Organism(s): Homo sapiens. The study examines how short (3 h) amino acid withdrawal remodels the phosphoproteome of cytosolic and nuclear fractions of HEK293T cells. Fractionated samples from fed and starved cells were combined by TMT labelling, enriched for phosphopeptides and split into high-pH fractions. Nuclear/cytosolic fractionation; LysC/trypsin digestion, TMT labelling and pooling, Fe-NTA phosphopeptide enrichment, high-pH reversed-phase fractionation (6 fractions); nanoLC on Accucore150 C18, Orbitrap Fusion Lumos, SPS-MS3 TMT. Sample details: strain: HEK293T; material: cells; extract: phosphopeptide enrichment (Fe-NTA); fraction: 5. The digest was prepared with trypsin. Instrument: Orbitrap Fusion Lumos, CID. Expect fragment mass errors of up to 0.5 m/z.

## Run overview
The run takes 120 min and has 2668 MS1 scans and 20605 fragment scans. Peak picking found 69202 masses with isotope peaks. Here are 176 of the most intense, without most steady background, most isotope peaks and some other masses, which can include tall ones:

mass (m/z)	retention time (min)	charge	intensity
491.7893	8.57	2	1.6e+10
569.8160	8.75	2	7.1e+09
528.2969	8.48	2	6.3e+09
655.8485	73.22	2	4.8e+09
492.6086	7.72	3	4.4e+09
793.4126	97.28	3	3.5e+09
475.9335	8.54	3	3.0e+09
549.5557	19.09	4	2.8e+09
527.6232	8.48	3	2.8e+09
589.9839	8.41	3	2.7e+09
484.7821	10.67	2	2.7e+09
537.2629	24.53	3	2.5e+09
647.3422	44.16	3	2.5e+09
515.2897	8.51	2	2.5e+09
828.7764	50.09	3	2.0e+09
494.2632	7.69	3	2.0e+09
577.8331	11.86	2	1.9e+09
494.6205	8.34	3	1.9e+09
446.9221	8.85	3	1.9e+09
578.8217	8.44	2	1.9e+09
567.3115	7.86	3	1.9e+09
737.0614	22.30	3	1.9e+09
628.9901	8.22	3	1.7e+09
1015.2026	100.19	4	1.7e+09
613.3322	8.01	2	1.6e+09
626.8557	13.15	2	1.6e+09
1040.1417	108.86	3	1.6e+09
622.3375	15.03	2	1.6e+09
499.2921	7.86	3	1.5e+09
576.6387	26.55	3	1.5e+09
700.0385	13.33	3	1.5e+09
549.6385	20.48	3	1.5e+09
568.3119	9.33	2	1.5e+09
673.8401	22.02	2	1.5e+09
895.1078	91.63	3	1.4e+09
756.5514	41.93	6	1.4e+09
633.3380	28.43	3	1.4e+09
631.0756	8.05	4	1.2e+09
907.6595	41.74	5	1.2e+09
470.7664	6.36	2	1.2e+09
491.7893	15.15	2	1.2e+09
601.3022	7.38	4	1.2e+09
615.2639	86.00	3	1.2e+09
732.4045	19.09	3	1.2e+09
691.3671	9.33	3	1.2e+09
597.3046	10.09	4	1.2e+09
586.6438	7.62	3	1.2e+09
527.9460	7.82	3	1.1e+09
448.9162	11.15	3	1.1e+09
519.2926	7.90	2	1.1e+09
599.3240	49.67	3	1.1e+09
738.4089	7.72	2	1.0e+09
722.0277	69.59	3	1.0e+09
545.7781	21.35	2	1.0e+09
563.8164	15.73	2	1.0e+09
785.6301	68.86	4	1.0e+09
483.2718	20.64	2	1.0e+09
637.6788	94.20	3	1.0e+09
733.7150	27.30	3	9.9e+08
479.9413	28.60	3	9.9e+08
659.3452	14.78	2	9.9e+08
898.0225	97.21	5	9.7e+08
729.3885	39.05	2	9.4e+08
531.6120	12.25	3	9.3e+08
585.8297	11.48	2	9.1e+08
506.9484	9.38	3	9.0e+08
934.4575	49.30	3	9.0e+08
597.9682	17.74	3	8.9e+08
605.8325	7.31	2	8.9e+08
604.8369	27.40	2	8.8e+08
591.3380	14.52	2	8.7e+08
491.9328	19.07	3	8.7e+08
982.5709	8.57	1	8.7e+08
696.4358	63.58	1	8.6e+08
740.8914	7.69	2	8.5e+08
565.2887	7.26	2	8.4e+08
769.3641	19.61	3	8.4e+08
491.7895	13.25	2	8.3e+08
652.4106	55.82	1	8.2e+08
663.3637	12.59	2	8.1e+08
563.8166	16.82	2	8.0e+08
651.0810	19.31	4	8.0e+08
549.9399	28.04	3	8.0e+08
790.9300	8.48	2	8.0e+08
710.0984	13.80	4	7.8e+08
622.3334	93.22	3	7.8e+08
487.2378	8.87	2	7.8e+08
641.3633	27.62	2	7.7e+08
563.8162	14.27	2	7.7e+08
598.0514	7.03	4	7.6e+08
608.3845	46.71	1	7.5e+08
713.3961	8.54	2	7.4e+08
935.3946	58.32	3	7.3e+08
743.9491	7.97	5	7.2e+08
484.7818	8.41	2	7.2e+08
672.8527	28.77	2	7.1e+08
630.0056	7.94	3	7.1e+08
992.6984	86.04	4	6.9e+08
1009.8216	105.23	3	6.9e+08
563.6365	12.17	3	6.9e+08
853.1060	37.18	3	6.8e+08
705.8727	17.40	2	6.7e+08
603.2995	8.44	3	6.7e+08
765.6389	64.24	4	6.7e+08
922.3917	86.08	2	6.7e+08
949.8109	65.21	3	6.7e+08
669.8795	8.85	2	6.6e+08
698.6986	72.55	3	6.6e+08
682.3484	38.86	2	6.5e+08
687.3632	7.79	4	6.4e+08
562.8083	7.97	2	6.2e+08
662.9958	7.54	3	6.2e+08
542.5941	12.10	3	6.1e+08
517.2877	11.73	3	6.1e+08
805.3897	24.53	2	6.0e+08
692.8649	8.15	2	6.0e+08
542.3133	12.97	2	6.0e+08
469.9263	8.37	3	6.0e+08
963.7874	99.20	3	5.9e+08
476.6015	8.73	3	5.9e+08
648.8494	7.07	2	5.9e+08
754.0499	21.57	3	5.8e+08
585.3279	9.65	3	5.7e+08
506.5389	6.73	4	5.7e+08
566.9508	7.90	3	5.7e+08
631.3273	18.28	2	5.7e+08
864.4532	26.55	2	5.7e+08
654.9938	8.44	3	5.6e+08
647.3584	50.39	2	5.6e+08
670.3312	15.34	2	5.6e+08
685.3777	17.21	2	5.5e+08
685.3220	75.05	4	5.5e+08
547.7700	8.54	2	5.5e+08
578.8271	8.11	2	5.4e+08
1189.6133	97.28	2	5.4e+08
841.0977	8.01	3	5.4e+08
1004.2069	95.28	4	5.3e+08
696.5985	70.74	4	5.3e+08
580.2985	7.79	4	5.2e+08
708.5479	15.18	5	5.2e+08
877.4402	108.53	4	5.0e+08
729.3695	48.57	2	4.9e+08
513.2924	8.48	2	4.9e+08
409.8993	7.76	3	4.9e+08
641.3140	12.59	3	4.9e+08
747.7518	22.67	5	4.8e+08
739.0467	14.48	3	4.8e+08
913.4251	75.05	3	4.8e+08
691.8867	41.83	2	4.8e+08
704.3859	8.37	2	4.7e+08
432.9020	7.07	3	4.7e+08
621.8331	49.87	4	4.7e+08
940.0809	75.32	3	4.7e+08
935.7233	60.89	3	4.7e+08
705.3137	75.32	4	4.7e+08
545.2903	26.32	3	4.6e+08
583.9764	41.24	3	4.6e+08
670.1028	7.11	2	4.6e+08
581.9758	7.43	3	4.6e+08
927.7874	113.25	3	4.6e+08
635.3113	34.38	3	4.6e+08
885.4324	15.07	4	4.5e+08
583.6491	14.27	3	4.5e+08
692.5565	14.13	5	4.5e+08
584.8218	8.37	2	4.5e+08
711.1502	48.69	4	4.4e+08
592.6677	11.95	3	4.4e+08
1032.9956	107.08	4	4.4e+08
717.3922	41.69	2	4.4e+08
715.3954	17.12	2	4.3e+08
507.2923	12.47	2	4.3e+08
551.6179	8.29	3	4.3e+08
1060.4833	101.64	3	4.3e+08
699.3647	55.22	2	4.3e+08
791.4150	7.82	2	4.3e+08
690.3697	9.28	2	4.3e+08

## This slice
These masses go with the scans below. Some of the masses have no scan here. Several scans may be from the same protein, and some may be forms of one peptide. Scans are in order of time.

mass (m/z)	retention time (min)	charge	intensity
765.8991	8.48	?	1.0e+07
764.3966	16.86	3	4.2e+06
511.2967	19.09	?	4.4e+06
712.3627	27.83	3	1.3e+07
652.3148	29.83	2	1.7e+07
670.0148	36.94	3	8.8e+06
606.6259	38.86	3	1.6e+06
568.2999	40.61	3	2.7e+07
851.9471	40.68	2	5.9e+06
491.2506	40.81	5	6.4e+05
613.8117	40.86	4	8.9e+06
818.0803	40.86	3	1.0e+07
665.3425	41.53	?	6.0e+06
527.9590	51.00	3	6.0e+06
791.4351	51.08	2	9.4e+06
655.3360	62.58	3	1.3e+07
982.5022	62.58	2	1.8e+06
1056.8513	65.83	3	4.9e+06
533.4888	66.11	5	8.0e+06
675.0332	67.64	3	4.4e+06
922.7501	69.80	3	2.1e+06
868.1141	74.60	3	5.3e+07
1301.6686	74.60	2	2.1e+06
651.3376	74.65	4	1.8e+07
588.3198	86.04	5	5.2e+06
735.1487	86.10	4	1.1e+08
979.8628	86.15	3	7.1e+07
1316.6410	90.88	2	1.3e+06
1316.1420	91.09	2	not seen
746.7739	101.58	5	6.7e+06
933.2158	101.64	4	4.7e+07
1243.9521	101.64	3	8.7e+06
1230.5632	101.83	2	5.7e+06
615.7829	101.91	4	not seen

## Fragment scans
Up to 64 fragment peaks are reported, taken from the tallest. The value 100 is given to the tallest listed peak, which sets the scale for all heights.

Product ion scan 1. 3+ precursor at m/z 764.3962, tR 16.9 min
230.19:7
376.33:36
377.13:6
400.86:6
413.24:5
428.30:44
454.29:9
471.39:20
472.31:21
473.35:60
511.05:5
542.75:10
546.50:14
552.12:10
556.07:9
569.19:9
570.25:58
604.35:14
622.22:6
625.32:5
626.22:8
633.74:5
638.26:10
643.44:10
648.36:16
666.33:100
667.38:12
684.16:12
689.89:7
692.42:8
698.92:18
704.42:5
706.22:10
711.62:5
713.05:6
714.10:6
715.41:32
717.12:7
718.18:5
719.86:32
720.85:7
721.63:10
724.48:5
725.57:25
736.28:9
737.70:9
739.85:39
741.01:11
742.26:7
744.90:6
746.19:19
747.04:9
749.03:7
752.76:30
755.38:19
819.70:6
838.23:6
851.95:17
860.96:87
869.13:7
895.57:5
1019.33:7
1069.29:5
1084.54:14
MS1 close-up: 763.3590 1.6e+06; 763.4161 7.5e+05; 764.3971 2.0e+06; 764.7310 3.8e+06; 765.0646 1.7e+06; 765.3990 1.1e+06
First choice: (tmt)-RGSLPDTQPSQGPST(ph)PK(tmt) - 0.80 or (tmt)-RGSLPDTQPSQGPS(ph)TPK(tmt) - 0.15
The site of the modification is ambiguous.
Source protein: Kinesin-like protein KIF18B (KIF18B, Q86Y91)
Fragment assignments (best match): 376.33 -> y1 | 428.30 -> b6++ | 473.35 -> y2 | 542.75 -> b8++ | 556.07 -> y8++ | 604.35 -> y9++ | 625.32 -> b4-H2O | 643.44 -> b4 or y4-H3PO4 | 689.89 -> b11-H2O++ | 698.92 -> b11++ | 819.70 -> b14++ | 860.96 -> b15-H3PO4++ | 895.57 -> y6 | 1084.54 -> b8

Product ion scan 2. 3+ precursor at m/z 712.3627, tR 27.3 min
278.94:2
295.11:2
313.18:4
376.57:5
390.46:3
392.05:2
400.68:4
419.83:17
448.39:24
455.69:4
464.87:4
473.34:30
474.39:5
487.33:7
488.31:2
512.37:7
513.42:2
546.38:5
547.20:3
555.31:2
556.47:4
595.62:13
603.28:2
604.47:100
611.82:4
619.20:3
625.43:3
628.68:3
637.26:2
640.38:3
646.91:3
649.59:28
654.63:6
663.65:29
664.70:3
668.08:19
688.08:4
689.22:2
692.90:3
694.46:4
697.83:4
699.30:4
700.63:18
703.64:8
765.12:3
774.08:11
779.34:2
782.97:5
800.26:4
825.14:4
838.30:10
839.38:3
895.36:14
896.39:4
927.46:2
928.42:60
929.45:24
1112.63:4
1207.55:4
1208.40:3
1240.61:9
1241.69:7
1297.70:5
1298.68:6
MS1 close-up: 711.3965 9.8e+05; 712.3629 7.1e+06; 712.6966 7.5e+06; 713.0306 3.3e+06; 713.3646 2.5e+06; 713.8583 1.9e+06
First choice: (tmt)-GSLPDTQPSQGPST(ph)PK(tmt) - 0.90 or (tmt)-GSLPDTQPSQGPS(ph)TPK(tmt) - 0.05
The site of the modification is ambiguous.
Source protein: Kinesin-like protein KIF18B (KIF18B, Q86Y91)
Fragment assignments (best match): 278.94 -> y3-H3PO4++ | 419.83 -> y5++ | 448.39 -> y6++ | 473.34 -> y2 | 474.39 -> y2 isotope | 487.33 -> b3 | 488.31 -> b3 isotope | 555.31 -> y9-H3PO4++ | 595.62 -> y9-H2O++ or y9-NH3++ | 604.47 -> y9++ | 649.59 -> b11++ | 668.08 -> y10++ | 697.83 -> b12++ | 699.30 -> b5 | 782.97 -> b14-H3PO4++ | 825.14 -> y13++ | 838.30 -> y5 | 839.38 -> y5 isotope | 895.36 -> y6 | 896.39 -> y6 isotope | 928.42 -> b7 | 929.45 -> b7 isotope | 1112.63 -> b9 | 1207.55 -> y9 | 1208.40 -> y9 isotope | 1240.61 -> b10 | 1241.69 -> b10 isotope | 1297.70 -> b11

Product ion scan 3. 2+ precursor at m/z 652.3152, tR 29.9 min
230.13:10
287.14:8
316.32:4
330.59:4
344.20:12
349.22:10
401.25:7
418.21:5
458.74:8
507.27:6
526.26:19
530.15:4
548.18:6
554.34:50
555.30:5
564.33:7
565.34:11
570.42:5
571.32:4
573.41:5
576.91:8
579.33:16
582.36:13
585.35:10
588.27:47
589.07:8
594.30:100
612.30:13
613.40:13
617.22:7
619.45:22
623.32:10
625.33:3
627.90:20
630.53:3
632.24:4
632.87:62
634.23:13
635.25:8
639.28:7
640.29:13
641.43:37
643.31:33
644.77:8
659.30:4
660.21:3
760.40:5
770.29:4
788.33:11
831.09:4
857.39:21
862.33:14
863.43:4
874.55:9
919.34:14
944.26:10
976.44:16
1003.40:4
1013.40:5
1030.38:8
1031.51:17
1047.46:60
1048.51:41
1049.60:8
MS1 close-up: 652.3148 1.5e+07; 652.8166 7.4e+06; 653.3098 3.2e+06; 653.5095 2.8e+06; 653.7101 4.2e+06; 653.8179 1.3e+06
First choice: (tmt)-GGPISFS(ph)SSR - 0.90 or (tmt)-GGPISFSS(ph)SR - 0.05
The site of the modification is ambiguous.
Source protein: Myosin-10 (MYH10, P35580)
Fragment assignments (best match): 287.14 -> b1 | 316.32 -> a2 | 344.20 -> b2 | 349.22 -> y3 | 418.21 -> y4-H3PO4 | 526.26 -> a4 | 554.34 -> b4 | 555.30 -> b4 isotope | 565.34 -> y5-H3PO4 | 623.32 -> b5-H2O | 641.43 -> b5 | 643.31 -> precursor-H2O++ | 760.40 -> a6 | 770.29 -> b6-H2O | 788.33 -> b6 | 857.39 -> b7-H3PO4 | 862.33 -> y8-H3PO4 | 919.34 -> y9-H3PO4 | 1031.51 -> b9-H3PO4

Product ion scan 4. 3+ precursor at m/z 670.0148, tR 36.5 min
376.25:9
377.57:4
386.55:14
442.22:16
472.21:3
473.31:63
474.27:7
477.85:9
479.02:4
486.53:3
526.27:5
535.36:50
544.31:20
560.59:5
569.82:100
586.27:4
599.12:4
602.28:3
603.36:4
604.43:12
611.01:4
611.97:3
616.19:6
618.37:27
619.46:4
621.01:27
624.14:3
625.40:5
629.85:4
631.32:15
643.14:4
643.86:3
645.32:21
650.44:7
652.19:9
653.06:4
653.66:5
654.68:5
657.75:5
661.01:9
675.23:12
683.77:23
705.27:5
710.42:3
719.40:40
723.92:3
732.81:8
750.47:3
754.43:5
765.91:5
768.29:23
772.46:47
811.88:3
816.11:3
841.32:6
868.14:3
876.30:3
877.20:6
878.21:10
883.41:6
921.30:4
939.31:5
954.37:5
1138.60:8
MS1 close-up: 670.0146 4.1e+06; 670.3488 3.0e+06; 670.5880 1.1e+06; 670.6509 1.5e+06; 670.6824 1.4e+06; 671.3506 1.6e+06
First choice: (tmt)-RPSALEADS(ph)PMAPK(tmt) - 0.99
Source protein: Kinesin-like protein KIF18B (KIF18B, Q86Y91)
Fragment assignments: 376.25 -> y1 | 442.22 -> b6++ | 473.31 -> y2 | 474.27 -> y2 isotope | 477.85 -> b7++ | 535.36 -> b8++ | 544.31 -> y3 | 569.82 -> b9-H3PO4++ | 618.37 -> b10-H3PO4++ | 675.23 -> y10-H2O++ or y4 | 683.77 -> b11-H3PO4++ | 719.40 -> b12-H3PO4++ | 732.81 -> b11++ | 768.29 -> b12++ or b13-H3PO4++ | 772.46 -> y5 | 811.88 -> y13++ | 883.41 -> b6 | 1138.60 -> b9-H3PO4

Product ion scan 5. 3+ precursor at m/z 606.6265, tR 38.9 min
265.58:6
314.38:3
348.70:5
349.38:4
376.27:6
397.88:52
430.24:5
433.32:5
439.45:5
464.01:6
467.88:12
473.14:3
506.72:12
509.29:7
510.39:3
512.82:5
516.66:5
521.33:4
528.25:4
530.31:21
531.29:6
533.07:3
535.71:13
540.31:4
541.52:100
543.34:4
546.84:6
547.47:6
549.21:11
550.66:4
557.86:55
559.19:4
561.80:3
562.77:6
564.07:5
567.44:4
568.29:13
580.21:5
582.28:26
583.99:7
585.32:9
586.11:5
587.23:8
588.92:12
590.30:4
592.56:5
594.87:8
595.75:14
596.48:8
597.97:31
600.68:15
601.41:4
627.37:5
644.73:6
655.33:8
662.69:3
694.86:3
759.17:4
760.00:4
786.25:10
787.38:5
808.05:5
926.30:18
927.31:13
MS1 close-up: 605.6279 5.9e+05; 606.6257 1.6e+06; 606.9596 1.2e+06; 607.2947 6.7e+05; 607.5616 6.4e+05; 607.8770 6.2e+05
First choice: (tmt)-VTPQMGT(ph)PS(ph)PGK(tmt) - 0.99
Source protein: Histone acetyltransferase KAT6B (KAT6B, Q8WYB5)
Fragment assignments: 376.27 -> y1 | 397.88 -> y5++ | 430.24 -> b2 | 433.32 -> y2 | 467.88 -> y7-H3PO4++ | 509.29 -> b3-H2O | 510.39 -> b3-H2O isotope | 516.66 -> y7++ | 530.31 -> y3 | 531.29 -> y3 isotope | 582.28 -> y8++ | 595.75 -> b9-H3PO4++ | 600.68 -> precursor-H2O+++ | 655.33 -> b4 | 694.86 -> y10++ | 786.25 -> b5 | 787.38 -> b5 isotope

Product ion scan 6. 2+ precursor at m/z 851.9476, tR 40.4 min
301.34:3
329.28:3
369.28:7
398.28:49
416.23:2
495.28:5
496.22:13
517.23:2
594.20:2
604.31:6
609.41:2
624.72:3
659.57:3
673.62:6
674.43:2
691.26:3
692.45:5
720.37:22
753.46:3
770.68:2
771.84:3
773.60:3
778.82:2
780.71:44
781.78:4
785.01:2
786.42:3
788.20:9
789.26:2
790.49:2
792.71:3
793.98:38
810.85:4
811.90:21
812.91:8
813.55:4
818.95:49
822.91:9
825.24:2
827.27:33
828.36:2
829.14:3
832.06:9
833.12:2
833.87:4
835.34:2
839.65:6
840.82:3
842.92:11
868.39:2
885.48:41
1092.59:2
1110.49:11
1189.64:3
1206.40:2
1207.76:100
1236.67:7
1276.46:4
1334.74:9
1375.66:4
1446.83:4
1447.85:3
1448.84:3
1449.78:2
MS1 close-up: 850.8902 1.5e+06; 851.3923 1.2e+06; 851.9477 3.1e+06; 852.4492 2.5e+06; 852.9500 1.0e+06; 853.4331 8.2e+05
First choice: (tmt)-VS(ph)PPQPPPPQPPR - 0.99
Source protein: Isoform 5 of Splicing factor 1 (SF1, Q15637-5)
Fragment assignments: 301.34 -> a1 | 329.28 -> b1 | 369.28 -> y3 | 398.28 -> b2-H3PO4 | 495.28 -> b3-H3PO4 | 496.22 -> b2 | 594.20 -> y5 | 604.31 -> y11++ | 691.26 -> y6 | 720.37 -> b5-H3PO4 | 788.20 -> y7 | 789.26 -> y7 isotope | 842.92 -> precursor-H2O++ | 868.39 -> y8-NH3 | 885.48 -> y8 | 1110.49 -> y10 | 1207.76 -> y11 | 1236.67 -> b10-H3PO4 | 1334.74 -> b10

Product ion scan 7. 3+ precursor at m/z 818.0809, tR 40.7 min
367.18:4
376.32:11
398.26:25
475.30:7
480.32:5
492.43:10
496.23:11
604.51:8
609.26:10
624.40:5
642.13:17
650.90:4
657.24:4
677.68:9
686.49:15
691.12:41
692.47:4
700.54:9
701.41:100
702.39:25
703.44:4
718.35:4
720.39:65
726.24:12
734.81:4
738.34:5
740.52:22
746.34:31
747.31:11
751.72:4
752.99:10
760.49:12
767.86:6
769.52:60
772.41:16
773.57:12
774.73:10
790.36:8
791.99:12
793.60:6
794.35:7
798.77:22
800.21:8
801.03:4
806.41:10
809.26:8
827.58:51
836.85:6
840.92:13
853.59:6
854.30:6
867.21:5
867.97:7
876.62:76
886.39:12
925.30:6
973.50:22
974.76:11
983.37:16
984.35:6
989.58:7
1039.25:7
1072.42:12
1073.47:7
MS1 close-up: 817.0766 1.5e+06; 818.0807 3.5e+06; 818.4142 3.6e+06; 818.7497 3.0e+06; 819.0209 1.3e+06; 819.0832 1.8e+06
First choice: (tmt)-HLEHAPS(ph)PSDVSNAPEVK(tmt) - 0.95
Source protein: Lysine-specific demethylase 3A (KDM3A, Q9Y4C1)
Fragment assignments: 367.18 -> b1 | 376.32 -> y1 | 475.30 -> y2 | 480.32 -> b2 | 492.43 -> b7-H3PO4++ | 609.26 -> b3 | 686.49 -> y11++ | 691.12 -> b10++ or b11-H3PO4++ | 701.41 -> y4 | 702.39 -> y4 isotope | 718.35 -> a4 | 734.81 -> b12-H3PO4++ | 740.52 -> b11++ | 746.34 -> b4 | 747.31 -> b4 isotope | 769.52 -> y13-H3PO4++ or y12++ | 772.41 -> y5 | 791.99 -> b13-H3PO4++ | 827.58 -> b14-H3PO4++ | 840.92 -> b13++ | 876.62 -> b14++ | 886.39 -> y6 | 973.50 -> y7 | 983.37 -> b7-H3PO4 | 984.35 -> b7-H3PO4 isotope | 989.58 -> b16++ | 1072.42 -> y8 | 1073.47 -> y8 isotope

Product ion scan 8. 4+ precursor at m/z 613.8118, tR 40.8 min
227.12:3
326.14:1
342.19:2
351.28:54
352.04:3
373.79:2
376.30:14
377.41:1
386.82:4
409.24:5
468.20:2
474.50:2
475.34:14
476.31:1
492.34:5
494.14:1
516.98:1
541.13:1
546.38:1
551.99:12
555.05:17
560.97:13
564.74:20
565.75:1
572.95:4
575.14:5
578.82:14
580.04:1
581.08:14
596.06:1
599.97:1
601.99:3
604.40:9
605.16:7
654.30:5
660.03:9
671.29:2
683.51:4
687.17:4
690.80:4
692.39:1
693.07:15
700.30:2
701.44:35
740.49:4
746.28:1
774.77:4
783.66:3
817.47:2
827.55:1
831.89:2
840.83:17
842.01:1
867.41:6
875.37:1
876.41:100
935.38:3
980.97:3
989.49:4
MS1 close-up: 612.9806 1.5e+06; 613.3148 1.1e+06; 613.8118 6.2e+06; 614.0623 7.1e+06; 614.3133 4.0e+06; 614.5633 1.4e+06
The same neutral mass as scan 7, in a different charge state and at about the same time. Recurring here: that scan's b11++, b13++, b14++, b16++, y1, y2 and y4.
First choice: (tmt)-HLEHAPS(ph)PSDVSNAPEVK(tmt) - 0.95
Source protein: Lysine-specific demethylase 3A (KDM3A, Q9Y4C1)
Fragment assignments: 351.28 -> y4++ | 373.79 -> b4++ | 376.30 -> y1 | 377.41 -> y1 isotope | 386.82 -> y5++ | 409.24 -> b5++ | 475.34 -> y2 | 476.31 -> y2 isotope | 492.34 -> b7-H3PO4++ | 551.99 -> b14-H3PO4+++ | 560.97 -> b13+++ | 604.40 -> y3 | 660.03 -> b16+++ | 683.51 -> y4-H2O | 690.80 -> b10++ | 693.07 -> b17+++ | 701.44 -> y4 | 740.49 -> b11++ | 817.47 -> b5 | 840.83 -> b13++ | 867.41 -> b14-H2O++ | 876.41 -> b14++ | 989.49 -> b16++

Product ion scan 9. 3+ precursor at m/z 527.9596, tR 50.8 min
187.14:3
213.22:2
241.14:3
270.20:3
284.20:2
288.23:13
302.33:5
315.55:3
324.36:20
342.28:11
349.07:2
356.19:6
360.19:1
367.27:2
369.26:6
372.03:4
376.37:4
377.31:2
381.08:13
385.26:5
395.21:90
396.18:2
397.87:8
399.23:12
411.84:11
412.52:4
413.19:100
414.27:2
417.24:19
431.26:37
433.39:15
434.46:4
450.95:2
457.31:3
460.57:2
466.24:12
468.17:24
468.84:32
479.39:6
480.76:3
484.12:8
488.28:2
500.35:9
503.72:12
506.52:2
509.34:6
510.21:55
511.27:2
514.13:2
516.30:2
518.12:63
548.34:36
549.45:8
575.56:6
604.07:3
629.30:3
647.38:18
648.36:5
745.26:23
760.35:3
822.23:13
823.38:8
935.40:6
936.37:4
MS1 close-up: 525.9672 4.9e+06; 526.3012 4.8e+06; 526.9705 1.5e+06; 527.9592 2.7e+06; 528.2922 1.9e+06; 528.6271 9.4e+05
First choice: (tmt)-SNT(ph)PILVDGK(tmt) - 0.95
Source protein: Glucose-6-phosphate isomerase (GPI, P06744)
Fragment assignments: 324.36 -> y4++ | 376.37 -> y1 | 381.08 -> y5++ | 411.84 -> b5++ | 413.19 -> b2-H2O | 431.26 -> b2 | 433.39 -> y2 | 434.46 -> y2 isotope | 468.17 -> b6++ | 518.12 -> b7++ | 548.34 -> y3 | 549.45 -> y3 isotope | 629.30 -> y4-H2O | 647.38 -> y4 | 648.36 -> y4 isotope | 760.35 -> y5 | 935.40 -> b6 | 936.37 -> b6 isotope

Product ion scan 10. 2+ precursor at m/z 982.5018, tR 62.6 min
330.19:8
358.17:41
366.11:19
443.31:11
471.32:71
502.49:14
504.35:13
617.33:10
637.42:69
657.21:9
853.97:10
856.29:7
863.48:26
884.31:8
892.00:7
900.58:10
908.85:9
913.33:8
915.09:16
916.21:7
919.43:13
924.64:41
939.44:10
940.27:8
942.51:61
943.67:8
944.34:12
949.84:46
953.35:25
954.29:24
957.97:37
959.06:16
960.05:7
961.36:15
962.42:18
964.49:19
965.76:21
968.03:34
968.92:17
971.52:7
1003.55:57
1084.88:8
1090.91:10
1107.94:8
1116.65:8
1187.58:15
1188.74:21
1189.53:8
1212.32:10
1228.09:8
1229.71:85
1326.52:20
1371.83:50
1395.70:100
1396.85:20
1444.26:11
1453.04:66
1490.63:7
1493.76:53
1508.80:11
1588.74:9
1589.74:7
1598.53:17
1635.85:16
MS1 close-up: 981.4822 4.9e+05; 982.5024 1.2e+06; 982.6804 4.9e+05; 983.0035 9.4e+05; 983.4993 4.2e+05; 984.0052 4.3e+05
First choice: (tmt)-QLPS(ph)PEPC(cam)EIQK(tmt) - 0.99
Source protein: Deubiquitinase MYSM1 (MYSM1, Q5VVJ2)
Fragment assignments: 330.19 -> a1 | 358.17 -> b1 | 443.31 -> a2 | 471.32 -> b2 | 502.49 -> y6++ | 504.35 -> y2 | 617.33 -> y3 | 637.42 -> b4-H3PO4 | 863.48 -> b6-H3PO4 | 961.36 -> b6 | 1003.55 -> y6 | 1229.71 -> y8 | 1395.70 -> y10-H3PO4 | 1396.85 -> y10-H3PO4 isotope | 1490.63 -> b11-H3PO4 | 1493.76 -> y10 | 1508.80 -> y11-H3PO4 | 1588.74 -> b11

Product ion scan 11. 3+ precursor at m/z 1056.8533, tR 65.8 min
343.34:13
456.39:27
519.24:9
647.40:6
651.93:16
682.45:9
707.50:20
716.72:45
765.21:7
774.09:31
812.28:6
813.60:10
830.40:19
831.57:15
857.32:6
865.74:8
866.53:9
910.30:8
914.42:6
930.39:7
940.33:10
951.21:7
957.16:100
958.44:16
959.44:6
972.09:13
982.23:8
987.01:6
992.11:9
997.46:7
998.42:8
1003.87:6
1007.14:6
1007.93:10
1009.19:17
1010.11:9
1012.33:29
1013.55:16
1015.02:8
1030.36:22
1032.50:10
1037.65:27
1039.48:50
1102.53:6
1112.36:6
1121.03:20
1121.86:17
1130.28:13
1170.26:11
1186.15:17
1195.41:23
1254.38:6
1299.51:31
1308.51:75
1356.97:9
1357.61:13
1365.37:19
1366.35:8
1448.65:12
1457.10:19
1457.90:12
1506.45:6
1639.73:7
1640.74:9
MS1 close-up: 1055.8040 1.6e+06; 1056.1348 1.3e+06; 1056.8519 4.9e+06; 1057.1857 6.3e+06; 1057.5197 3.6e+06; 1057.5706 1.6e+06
First choice: (tmt)-LLPEGEETLES(ph)DDEK(tmt)DEHTSK(tmt) - 0.95
Source protein: UPF0690 protein C1orf52 (C1orf52, Q8N6N3)
Fragment assignments: 343.34 -> b1 | 456.39 -> b2 | 651.93 -> y7++ | 682.45 -> b4 | 716.72 -> y8++ | 774.09 -> y9++ | 830.40 -> y5 | 910.30 -> y20-H3PO4+++ | 930.39 -> y12-H3PO4++ | 987.01 -> y13-H3PO4++ | 997.46 -> b7 | 1037.65 -> y14-H3PO4++ | 1102.53 -> y15-H3PO4++ | 1121.03 -> b16-H3PO4++ | 1170.26 -> b16++ | 1195.41 -> y17-H3PO4++ | 1254.38 -> b18-H3PO4++ | 1308.51 -> y18++ | 1356.97 -> y19++ | 1639.73 -> b13-H3PO4

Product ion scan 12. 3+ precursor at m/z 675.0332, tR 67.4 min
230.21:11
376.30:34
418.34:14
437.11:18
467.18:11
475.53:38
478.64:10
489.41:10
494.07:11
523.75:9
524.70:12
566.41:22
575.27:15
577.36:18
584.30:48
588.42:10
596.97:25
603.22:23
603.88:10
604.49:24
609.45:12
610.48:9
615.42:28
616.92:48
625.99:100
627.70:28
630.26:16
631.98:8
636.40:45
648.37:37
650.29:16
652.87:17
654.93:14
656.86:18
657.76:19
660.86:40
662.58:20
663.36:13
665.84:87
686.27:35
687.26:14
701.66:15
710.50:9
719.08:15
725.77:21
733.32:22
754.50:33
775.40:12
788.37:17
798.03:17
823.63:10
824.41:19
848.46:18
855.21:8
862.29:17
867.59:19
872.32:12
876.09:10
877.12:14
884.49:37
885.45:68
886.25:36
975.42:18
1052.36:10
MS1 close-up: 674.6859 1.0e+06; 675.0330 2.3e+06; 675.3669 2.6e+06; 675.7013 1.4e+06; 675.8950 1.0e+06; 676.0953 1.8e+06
First choice: (tmt)-TSPS(ph)PIRIEEEVK(tmt) - 0.90 or (tmt)-TS(ph)PSPIRIEEEVK(tmt) - 0.10
The site of the modification is ambiguous.
Source protein: Histone acetyltransferase KAT6B (KAT6B, Q8WYB5)
Fragment assignments (best match): 376.30 -> y1 | 418.34 -> b2 | 475.53 -> y2 | 524.70 -> b7++ | 566.41 -> y7++ | 584.30 -> b4-H3PO4 | 596.97 -> b9-H3PO4++ | 604.49 -> y3 | 710.50 -> b10++ | 733.32 -> y4 | 754.50 -> y11-H3PO4++ or y10++ | 798.03 -> y12-H3PO4++ | 824.41 -> b12++ | 975.42 -> y6

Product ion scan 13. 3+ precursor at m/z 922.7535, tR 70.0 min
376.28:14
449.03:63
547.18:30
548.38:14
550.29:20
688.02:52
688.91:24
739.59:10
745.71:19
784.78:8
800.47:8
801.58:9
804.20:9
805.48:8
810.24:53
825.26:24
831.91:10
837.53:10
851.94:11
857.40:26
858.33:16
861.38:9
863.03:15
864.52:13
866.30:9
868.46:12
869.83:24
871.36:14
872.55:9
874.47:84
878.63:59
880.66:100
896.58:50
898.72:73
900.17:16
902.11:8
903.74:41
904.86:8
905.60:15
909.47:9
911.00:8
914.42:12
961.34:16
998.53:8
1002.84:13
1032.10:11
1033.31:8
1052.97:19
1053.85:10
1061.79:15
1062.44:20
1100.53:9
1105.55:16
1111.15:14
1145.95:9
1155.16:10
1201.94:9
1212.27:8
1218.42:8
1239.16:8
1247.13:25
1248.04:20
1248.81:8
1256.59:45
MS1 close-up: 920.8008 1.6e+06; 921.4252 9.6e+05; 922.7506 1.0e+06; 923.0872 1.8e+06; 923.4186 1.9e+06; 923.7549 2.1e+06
First choice: (tmt)-MADTS(ph)SMDEDFESDYK(tmt)K(tmt) - 0.45 or (tmt)-MADT(ph)SSMDEDFESDYK(tmt)K(tmt) - 0.30 or (tmt)-MADTSS(ph)MDEDFESDYK(tmt)K(tmt) - 0.25
The site of the modification is ambiguous.
Source protein: Ubiquitin carboxyl-terminal hydrolase 32 (USP32, Q8NFA0)
Fragment assignments (best match): 376.28 -> y1 | 449.03 -> y3++ | 547.18 -> b3 | 688.02 -> y7++ or b10-H2O++ | 745.71 -> y8++ | 810.24 -> y9++ | 878.63 -> b13++ or y3-H2O | 896.58 -> y3 | 1061.79 -> y14-H3PO4++

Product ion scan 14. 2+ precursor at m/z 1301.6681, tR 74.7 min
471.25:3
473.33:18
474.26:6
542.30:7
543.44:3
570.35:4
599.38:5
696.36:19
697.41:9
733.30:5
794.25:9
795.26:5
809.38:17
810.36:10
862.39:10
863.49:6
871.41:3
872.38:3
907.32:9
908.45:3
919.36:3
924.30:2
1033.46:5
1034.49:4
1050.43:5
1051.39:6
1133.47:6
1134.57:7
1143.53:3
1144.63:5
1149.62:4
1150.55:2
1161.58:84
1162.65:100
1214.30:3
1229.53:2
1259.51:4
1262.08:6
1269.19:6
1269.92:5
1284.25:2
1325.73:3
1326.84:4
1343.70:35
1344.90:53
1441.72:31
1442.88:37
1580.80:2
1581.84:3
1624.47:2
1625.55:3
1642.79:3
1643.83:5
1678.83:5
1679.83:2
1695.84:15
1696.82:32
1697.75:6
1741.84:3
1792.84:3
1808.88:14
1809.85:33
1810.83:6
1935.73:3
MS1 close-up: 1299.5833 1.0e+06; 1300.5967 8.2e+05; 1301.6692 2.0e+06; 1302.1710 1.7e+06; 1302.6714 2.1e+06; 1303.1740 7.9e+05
First choice: (tmt)-LQVYEGGGQPPPQDLPGS(ph)PK(tmt) - 0.99
Source protein: Kinesin-like protein KIF18B (KIF18B, Q86Y91)
Fragment assignments: 471.25 -> b2 | 473.33 -> y2 | 474.26 -> y2 isotope | 570.35 -> b3 | 599.38 -> y4-H3PO4 | 696.36 -> y5-H3PO4 | 733.30 -> b4 | 794.25 -> y5 | 795.26 -> y5 isotope | 809.38 -> y6-H3PO4 | 810.36 -> y6-H3PO4 isotope | 862.39 -> b5 | 863.49 -> b5 isotope | 907.32 -> y6 | 908.45 -> y6 isotope | 919.36 -> b6 | 1033.46 -> b8 | 1034.49 -> b8 isotope | 1143.53 -> b9-H2O | 1144.63 -> b9-NH3 | 1149.62 -> y9-H3PO4 | 1161.58 -> b9 | 1229.53 -> y9-H2O | 1343.70 -> y11-H3PO4 | 1344.90 -> y10 | 1441.72 -> y11 | 1580.80 -> b13 | 1642.79 -> y15-H3PO4 | 1678.83 -> b14-NH3 | 1679.83 -> b14-NH3 isotope | 1695.84 -> b14 | 1808.88 -> b15

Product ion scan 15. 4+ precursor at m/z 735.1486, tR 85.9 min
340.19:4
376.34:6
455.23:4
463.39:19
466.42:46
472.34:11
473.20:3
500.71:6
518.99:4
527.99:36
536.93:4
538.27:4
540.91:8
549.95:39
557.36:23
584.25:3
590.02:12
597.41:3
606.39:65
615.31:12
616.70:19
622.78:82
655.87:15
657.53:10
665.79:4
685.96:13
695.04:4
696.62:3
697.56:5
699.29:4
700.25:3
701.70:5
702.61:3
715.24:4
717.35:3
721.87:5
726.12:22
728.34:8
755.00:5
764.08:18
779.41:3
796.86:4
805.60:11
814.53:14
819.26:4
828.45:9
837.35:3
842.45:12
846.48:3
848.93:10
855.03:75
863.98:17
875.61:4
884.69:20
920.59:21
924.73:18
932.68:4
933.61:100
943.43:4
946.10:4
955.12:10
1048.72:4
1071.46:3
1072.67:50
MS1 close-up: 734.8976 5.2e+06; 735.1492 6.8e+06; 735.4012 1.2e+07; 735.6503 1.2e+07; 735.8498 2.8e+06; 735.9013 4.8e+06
First choice: (tmt)-QEQINTEPLEDTVLS(ph)PTK(tmt)K(tmt) - 0.98
Source protein: DNA-directed RNA polymerase I subunit RPA34 (POLR1G, O15446)
Fragment assignments: 376.34 -> y1 | 466.42 -> y4++ | 472.34 -> b6++ | 549.95 -> y5++ | 557.36 -> y6-H3PO4++ | 606.39 -> y6++ | 615.31 -> b3 | 622.78 -> y12+++ | 655.87 -> y7++ | 657.53 -> y8-H3PO4++ | 728.34 -> b4 | 764.08 -> y9++ or b11++ | 779.41 -> y10-H3PO4++ | 805.60 -> b12-H2O++ | 814.53 -> b12++ or a5 | 828.45 -> y10++ | 842.45 -> b5 | 855.03 -> b13-H2O++ or y18-H2O+++ | 863.98 -> b13++ | 884.69 -> y12-H3PO4++ or y11++ | 920.59 -> b14++ | 924.73 -> y12-H2O++ | 933.61 -> y12++ | 943.43 -> b6 | 955.12 -> b15-H3PO4++ | 1048.72 -> y14++ | 1072.67 -> b7

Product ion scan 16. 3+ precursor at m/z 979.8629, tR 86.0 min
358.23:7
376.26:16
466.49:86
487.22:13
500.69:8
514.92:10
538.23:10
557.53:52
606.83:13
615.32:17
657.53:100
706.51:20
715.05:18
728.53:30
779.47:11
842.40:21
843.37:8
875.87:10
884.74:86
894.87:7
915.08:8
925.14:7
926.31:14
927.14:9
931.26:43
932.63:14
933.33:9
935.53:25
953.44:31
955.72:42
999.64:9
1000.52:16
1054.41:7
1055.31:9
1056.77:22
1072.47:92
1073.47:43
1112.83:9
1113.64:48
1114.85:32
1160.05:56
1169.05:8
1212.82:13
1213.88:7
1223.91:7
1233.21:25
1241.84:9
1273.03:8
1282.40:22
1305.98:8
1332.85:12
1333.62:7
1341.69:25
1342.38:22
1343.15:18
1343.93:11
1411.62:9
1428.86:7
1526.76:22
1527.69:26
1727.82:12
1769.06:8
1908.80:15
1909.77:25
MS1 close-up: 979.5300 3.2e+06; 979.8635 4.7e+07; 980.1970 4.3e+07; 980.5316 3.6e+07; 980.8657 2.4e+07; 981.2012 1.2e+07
Same neutral mass as scan 15, in a different charge state and at about the same time. Recurring here: scan 15's b3, b4, b5, b7, y1, y4++ and y12++.
First choice: (tmt)-QEQINTEPLEDTVLS(ph)PTK(tmt)K(tmt) - 0.98
Source protein: DNA-directed RNA polymerase I subunit RPA34 (POLR1G, O15446)
Fragment assignments: 376.26 -> y1 | 466.49 -> y4++ | 487.22 -> b2 | 500.69 -> y5-H3PO4++ | 557.53 -> y6-H3PO4++ | 606.83 -> y7-H3PO4++ or y6++ | 615.32 -> b3 | 657.53 -> y8-H3PO4++ | 706.51 -> b10++ or y8++ | 715.05 -> y9-H3PO4++ | 728.53 -> b4 | 779.47 -> y10-H3PO4++ | 842.40 -> b5 | 843.37 -> b5 isotope | 884.74 -> y11++ or y12-H3PO4++ | 926.31 -> b6-NH3 | 927.14 -> b6-NH3 isotope | 931.26 -> y4 | 933.33 -> y12++ | 999.64 -> y14-H3PO4++ | 1000.52 -> y5-H3PO4 | 1055.31 -> b7-NH3 | 1056.77 -> y15-H3PO4++ | 1072.47 -> b7 | 1073.47 -> b7 isotope | 1113.64 -> y6-H3PO4 | 1212.82 -> y7-H3PO4 | 1213.88 -> y7-H3PO4 isotope | 1241.84 -> y18-H3PO4++ | 1411.62 -> b10 or y8 | 1428.86 -> y9-H3PO4 | 1526.76 -> y9 or b11 | 1769.06 -> y11 | 1908.80 -> b15-H3PO4

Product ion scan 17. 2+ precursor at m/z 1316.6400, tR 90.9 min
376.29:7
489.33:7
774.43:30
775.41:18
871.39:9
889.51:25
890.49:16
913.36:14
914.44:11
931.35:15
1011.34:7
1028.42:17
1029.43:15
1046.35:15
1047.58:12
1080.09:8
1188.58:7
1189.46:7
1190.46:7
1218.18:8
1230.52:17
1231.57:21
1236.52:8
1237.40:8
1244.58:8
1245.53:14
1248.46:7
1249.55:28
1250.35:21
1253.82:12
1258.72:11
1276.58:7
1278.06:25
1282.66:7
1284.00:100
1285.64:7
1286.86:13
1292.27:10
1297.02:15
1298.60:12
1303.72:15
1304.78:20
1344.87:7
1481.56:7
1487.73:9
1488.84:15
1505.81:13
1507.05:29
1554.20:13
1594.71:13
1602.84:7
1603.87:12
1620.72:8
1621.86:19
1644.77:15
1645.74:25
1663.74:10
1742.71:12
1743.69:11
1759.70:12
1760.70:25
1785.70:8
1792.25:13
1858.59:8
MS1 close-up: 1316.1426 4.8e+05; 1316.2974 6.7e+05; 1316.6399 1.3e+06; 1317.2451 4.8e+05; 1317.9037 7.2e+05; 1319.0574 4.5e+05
First choice: (tmt)-RGTGQSDDS(ph)DIWDDTALIK(tmt) at M+1 - 0.75 or (tmt)-RGTGQS(ph)DDSDIWDDTALIK(tmt) at M+1 - 0.10 or (tmt)-RGT(ph)GQSDDSDIWDDTALIK(tmt) at M+1 - 0.05
The site of the modification is ambiguous.
Source protein: Survival motor neuron protein (SMN1, Q16637)
Fragment assignments (best match): 376.29 -> y1 | 489.33 -> y2 | 774.43 -> y5 | 775.41 -> y5 isotope | 871.39 -> y6-H2O | 889.51 -> y6 | 890.49 -> y6 isotope | 913.36 -> b7-H2O | 931.35 -> b7 | 1028.42 -> b8-H2O | 1046.35 -> b8 | 1230.52 -> b10-H3PO4 | 1285.64 -> y9-H2O | 1303.72 -> y9 | 1487.73 -> y11-H3PO4 | 1602.84 -> y12-H3PO4 | 1644.77 -> b13-H3PO4 | 1742.71 -> b13 | 1743.69 -> b13 isotope | 1759.70 -> b14-H3PO4

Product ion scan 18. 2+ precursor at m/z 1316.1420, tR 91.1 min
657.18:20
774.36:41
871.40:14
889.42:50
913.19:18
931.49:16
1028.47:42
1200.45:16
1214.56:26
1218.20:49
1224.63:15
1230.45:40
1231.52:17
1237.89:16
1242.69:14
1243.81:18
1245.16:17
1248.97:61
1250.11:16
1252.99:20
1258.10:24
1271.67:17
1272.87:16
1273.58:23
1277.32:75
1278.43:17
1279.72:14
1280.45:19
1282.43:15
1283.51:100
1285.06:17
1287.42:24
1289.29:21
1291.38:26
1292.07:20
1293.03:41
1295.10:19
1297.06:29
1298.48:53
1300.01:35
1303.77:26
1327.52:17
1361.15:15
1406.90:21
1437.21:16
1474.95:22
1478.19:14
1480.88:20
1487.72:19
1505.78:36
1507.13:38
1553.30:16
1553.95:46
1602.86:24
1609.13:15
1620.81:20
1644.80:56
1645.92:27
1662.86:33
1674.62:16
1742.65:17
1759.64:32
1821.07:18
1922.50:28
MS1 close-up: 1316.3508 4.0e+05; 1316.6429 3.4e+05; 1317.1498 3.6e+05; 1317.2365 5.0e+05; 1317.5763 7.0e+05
First choice: (tmt)-RGTGQS(ph)DDSDIWDDTALIK(tmt) - 0.50 or (tmt)-RGT(ph)GQSDDSDIWDDTALIK(tmt) - 0.30
The site of the modification is ambiguous.
Source protein: Survival motor neuron protein (SMN1, Q16637)
Fragment assignments (best match): 774.36 -> y5 | 871.40 -> y6-H2O | 889.42 -> y6 | 1028.47 -> b8-H3PO4 | 1230.45 -> b10-H3PO4 | 1231.52 -> b10-H3PO4 isotope | 1303.77 -> y9 | 1487.72 -> y11-H2O | 1505.78 -> y11 | 1620.81 -> y12 | 1644.80 -> b13-H3PO4 | 1645.92 -> b13-H3PO4 isotope | 1742.65 -> b13 | 1759.64 -> b14-H3PO4

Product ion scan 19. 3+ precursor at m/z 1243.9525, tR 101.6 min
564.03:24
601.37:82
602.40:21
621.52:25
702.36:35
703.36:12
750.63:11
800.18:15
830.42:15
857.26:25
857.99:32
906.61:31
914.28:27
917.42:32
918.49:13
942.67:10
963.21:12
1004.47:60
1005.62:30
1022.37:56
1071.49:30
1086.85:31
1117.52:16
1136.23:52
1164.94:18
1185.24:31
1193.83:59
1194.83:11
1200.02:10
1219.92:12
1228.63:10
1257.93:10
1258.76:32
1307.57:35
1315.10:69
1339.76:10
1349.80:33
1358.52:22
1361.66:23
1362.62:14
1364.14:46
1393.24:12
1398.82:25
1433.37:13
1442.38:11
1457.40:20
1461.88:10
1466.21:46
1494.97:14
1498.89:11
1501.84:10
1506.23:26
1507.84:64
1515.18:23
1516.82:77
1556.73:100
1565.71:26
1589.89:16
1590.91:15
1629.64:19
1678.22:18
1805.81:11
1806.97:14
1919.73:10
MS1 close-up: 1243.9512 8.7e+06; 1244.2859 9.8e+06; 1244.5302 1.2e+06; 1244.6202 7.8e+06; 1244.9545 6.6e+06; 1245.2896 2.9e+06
First choice: (tmt)-IEK(tmt)LS(ph)DDEEVDITDEVDELSSQTPQK(tmt) - 0.99
Source protein: Deubiquitinase MYSM1 (MYSM1, Q5VVJ2)
Fragment assignments: 564.03 -> b6-H3PO4++ | 601.37 -> y3 | 602.40 -> y3 isotope | 621.52 -> b7-H3PO4++ | 702.36 -> y4 | 703.36 -> y4 isotope | 750.63 -> b9-H3PO4++ | 800.18 -> b10-H3PO4++ | 830.42 -> y5 | 857.26 -> b11-H3PO4++ | 906.61 -> b11++ | 914.28 -> b12-H3PO4++ | 917.42 -> y6 | 918.49 -> y6 isotope | 942.67 -> b4 | 963.21 -> b12++ | 1004.47 -> y7 | 1005.62 -> y7 isotope | 1022.37 -> b14-H3PO4++ | 1071.49 -> b14++ | 1086.85 -> y24+++ or b15-H3PO4++ | 1117.52 -> y8 | 1136.23 -> b16-H3PO4++ | 1185.24 -> b16++ | 1193.83 -> b17-H3PO4++ | 1228.63 -> y9-H2O | 1257.93 -> b18-H3PO4++ | 1307.57 -> b18++ | 1315.10 -> b19-H3PO4++ | 1339.76 -> b7 | 1358.52 -> b20-H3PO4++ | 1361.66 -> y10 | 1362.62 -> y10 isotope | 1364.14 -> b19++ | 1466.21 -> b22-H3PO4++ | 1515.18 -> b22++ | 1565.71 -> b23++ | 1589.89 -> y12 | 1590.91 -> y12 isotope | 1629.64 -> y24++ | 1678.22 -> b25++ | 1805.81 -> y14 | 1806.97 -> y14 isotope

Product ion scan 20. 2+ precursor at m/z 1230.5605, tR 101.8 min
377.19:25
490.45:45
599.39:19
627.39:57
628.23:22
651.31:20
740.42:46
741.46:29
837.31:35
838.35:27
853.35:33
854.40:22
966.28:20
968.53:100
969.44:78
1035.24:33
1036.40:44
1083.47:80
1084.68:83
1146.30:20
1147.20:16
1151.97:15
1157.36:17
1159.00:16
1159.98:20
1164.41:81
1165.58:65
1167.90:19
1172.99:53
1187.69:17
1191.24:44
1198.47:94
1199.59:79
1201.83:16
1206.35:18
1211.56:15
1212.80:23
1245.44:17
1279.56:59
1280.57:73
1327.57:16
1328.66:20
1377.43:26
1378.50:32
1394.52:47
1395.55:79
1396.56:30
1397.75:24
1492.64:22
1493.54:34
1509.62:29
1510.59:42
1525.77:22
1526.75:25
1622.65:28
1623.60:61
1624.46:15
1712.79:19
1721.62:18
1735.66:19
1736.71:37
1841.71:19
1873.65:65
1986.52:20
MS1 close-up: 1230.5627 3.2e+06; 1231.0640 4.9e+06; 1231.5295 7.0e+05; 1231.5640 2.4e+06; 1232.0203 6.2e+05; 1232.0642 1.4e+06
First choice: (tmt)-FIHLLDDDES(ph)EGEEFTVR - 0.98
Source protein: Recombining binding protein suppressor of hairless (RBPJ, Q06330)
Fragment assignments: 377.19 -> b1 | 599.39 -> a3 | 627.39 -> b3 | 628.23 -> b3 isotope | 651.31 -> y5 | 740.42 -> b4 | 837.31 -> y7 | 853.35 -> b5 | 854.40 -> b5 isotope | 966.28 -> y8 | 968.53 -> b6 | 969.44 -> b6 isotope | 1035.24 -> y9-H3PO4 | 1083.47 -> b7 | 1164.41 -> y10-H3PO4 | 1165.58 -> y10-H3PO4 isotope | 1198.47 -> b8 | 1199.59 -> b8 isotope | 1245.44 -> y10-NH3 | 1279.56 -> y11-H3PO4 | 1327.57 -> b9 | 1377.43 -> y11 | 1394.52 -> y12-H3PO4 | 1492.64 -> y12 | 1509.62 -> y13-H3PO4 | 1525.77 -> b11-H3PO4 | 1526.75 -> b11-H3PO4 isotope | 1622.65 -> y14-H3PO4 | 1623.60 -> b11 | 1624.46 -> b11 isotope | 1735.66 -> y15-H3PO4

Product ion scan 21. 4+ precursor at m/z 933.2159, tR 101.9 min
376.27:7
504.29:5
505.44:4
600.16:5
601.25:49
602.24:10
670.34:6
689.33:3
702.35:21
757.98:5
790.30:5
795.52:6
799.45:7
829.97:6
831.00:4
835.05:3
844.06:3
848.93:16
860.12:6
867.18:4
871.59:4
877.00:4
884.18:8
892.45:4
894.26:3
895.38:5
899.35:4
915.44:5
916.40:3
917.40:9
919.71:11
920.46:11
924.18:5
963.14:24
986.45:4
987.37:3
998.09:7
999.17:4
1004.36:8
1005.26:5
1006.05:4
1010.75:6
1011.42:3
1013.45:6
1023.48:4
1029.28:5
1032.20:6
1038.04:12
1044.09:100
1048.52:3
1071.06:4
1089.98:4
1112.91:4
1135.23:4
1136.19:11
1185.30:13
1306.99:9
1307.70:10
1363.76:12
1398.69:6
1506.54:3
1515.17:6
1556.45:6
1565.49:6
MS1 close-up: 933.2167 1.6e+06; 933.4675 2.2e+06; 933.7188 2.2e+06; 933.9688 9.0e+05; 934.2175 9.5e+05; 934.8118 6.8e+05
Same neutral mass as scan 19, in a different charge state and at about the same time. Recurring here: scan 19's b12++, b14++, b16++, b19++, y3, y4 and y6.
First choice: (tmt)-IEK(tmt)LS(ph)DDEEVDITDEVDELSSQTPQK(tmt) - 0.98
Source protein: Deubiquitinase MYSM1 (MYSM1, Q5VVJ2)
Fragment assignments: 376.27 -> y1 | 504.29 -> y2 | 601.25 -> y3 | 602.24 -> y3 isotope | 670.34 -> b7++ | 702.35 -> y4 | 795.52 -> y12++ | 848.93 -> b10++ | 899.35 -> y6-H2O | 917.40 -> y6 | 963.14 -> b12++ | 986.45 -> y7-H2O | 987.37 -> y7-H2O isotope | 1011.42 -> b5-H3PO4 | 1013.45 -> b13++ | 1071.06 -> b14++ | 1136.19 -> b16-H3PO4++ | 1185.30 -> b16++ | 1306.99 -> b18++ | 1363.76 -> b19++

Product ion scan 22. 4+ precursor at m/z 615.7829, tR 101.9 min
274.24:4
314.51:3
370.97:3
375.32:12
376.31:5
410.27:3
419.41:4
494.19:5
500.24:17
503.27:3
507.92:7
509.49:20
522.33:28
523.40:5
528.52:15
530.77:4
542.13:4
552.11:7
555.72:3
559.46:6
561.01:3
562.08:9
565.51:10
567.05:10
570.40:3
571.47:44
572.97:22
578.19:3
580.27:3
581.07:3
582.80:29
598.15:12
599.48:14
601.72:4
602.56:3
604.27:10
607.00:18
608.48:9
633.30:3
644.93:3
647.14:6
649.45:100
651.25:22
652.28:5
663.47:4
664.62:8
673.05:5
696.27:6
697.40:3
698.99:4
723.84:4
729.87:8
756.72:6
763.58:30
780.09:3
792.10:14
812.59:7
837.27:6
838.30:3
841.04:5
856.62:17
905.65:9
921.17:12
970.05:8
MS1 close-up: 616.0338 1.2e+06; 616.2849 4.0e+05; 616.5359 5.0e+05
First choice: (tmt)-FIHLLDDDES(ph)EGEEFTVR - 0.99
Source protein: Recombining binding protein suppressor of hairless (RBPJ, Q06330)
Fragment assignments: 274.24 -> y2 | 375.32 -> y3 | 522.33 -> y4 | 523.40 -> y4 isotope | 567.05 -> y9++ | 582.80 -> y10-H3PO4++ | 599.48 -> a3 | 651.25 -> y5 | 652.28 -> y5 isotope | 664.62 -> b9++ | 698.99 -> b10-H3PO4++ | 763.58 -> b11-H3PO4++ | 792.10 -> b12-H3PO4++ | 841.04 -> b12++ | 856.62 -> b13-H3PO4++ | 905.65 -> b13++ | 921.17 -> b14-H3PO4++ | 970.05 -> b14++

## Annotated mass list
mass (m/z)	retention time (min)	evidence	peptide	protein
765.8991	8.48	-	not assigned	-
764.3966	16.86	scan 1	(tmt)-RGSLPDTQPSQGPST(ph)PK(tmt) (site uncertain)	KIF18B
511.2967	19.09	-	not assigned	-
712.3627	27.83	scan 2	(tmt)-GSLPDTQPSQGPST(ph)PK(tmt) (site uncertain)	KIF18B
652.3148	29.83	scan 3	(tmt)-GGPISFS(ph)SSR (site uncertain)	MYH10
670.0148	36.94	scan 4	(tmt)-RPSALEADS(ph)PMAPK(tmt)	KIF18B
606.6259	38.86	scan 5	(tmt)-VTPQMGT(ph)PS(ph)PGK(tmt)	KAT6B
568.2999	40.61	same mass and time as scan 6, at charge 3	(tmt)-VS(ph)PPQPPPPQPPR	SF1
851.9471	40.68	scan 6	(tmt)-VS(ph)PPQPPPPQPPR	SF1
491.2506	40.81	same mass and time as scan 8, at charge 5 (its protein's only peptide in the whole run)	(tmt)-HLEHAPS(ph)PSDVSNAPEVK(tmt)	KDM3A (rests on one peptide)
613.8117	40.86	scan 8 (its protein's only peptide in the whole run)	(tmt)-HLEHAPS(ph)PSDVSNAPEVK(tmt)	KDM3A (rests on one peptide)
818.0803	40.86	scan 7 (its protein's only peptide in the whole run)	(tmt)-HLEHAPS(ph)PSDVSNAPEVK(tmt)	KDM3A (rests on one peptide)
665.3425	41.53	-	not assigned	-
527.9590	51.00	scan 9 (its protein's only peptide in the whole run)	(tmt)-SNT(ph)PILVDGK(tmt)	GPI (rests on one peptide)
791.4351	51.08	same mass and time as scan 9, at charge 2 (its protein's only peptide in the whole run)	(tmt)-SNT(ph)PILVDGK(tmt)	GPI (rests on one peptide)
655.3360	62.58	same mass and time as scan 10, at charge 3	(tmt)-QLPS(ph)PEPC(cam)EIQK(tmt)	MYSM1
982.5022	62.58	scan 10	(tmt)-QLPS(ph)PEPC(cam)EIQK(tmt)	MYSM1
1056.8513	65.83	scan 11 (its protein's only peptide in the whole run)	(tmt)-LLPEGEETLES(ph)DDEK(tmt)DEHTSK(tmt)	C1orf52 (rests on one peptide)
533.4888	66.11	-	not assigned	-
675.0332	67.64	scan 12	(tmt)-TSPS(ph)PIRIEEEVK(tmt) (site uncertain)	KAT6B
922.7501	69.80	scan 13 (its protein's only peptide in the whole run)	(tmt)-MADTS(ph)SMDEDFESDYK(tmt)K(tmt) (site uncertain)	USP32 (rests on one peptide)
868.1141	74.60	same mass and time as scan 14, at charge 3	(tmt)-LQVYEGGGQPPPQDLPGS(ph)PK(tmt)	KIF18B
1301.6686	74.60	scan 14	(tmt)-LQVYEGGGQPPPQDLPGS(ph)PK(tmt)	KIF18B
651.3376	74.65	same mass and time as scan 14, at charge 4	(tmt)-LQVYEGGGQPPPQDLPGS(ph)PK(tmt)	KIF18B
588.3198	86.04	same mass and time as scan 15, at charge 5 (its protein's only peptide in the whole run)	(tmt)-QEQINTEPLEDTVLS(ph)PTK(tmt)K(tmt)	POLR1G (rests on one peptide)
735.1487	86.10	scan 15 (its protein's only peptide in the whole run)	(tmt)-QEQINTEPLEDTVLS(ph)PTK(tmt)K(tmt)	POLR1G (rests on one peptide)
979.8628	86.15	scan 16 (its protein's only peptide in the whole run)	(tmt)-QEQINTEPLEDTVLS(ph)PTK(tmt)K(tmt)	POLR1G (rests on one peptide)
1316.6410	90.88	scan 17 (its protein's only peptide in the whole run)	(tmt)-RGTGQSDDS(ph)DIWDDTALIK(tmt) at M+1 (site uncertain)	SMN1 (rests on one peptide)
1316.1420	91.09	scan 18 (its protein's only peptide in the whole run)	(tmt)-RGTGQS(ph)DDSDIWDDTALIK(tmt) (site uncertain)	SMN1 (rests on one peptide)
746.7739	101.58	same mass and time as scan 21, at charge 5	(tmt)-IEK(tmt)LS(ph)DDEEVDITDEVDELSSQTPQK(tmt)	MYSM1
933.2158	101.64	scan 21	(tmt)-IEK(tmt)LS(ph)DDEEVDITDEVDELSSQTPQK(tmt)	MYSM1
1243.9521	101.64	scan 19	(tmt)-IEK(tmt)LS(ph)DDEEVDITDEVDELSSQTPQK(tmt)	MYSM1
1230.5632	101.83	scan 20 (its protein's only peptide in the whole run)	(tmt)-FIHLLDDDES(ph)EGEEFTVR	RBPJ (rests on one peptide)
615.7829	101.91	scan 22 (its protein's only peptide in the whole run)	(tmt)-FIHLLDDDES(ph)EGEEFTVR	RBPJ (rests on one peptide)

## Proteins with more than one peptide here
- Scans 1, 2, 4 and 14: 4 peptides of Kinesin-like protein KIF18B (KIF18B, Q86Y91). These scans cover residues 387-406, 631-644 and 660-676 of its 852 residues.
- Scans 5 and 12: 2 peptides of Histone acetyltransferase KAT6B (KAT6B, Q8WYB5). These scans cover residues 639-650 and 1300-1312 of its 2073 residues.
- Scans 10, 19 and 21: 2 peptides of Deubiquitinase MYSM1 (MYSM1, Q5VVJ2). These scans cover residues 214-239 and 337-348 of its 828 residues.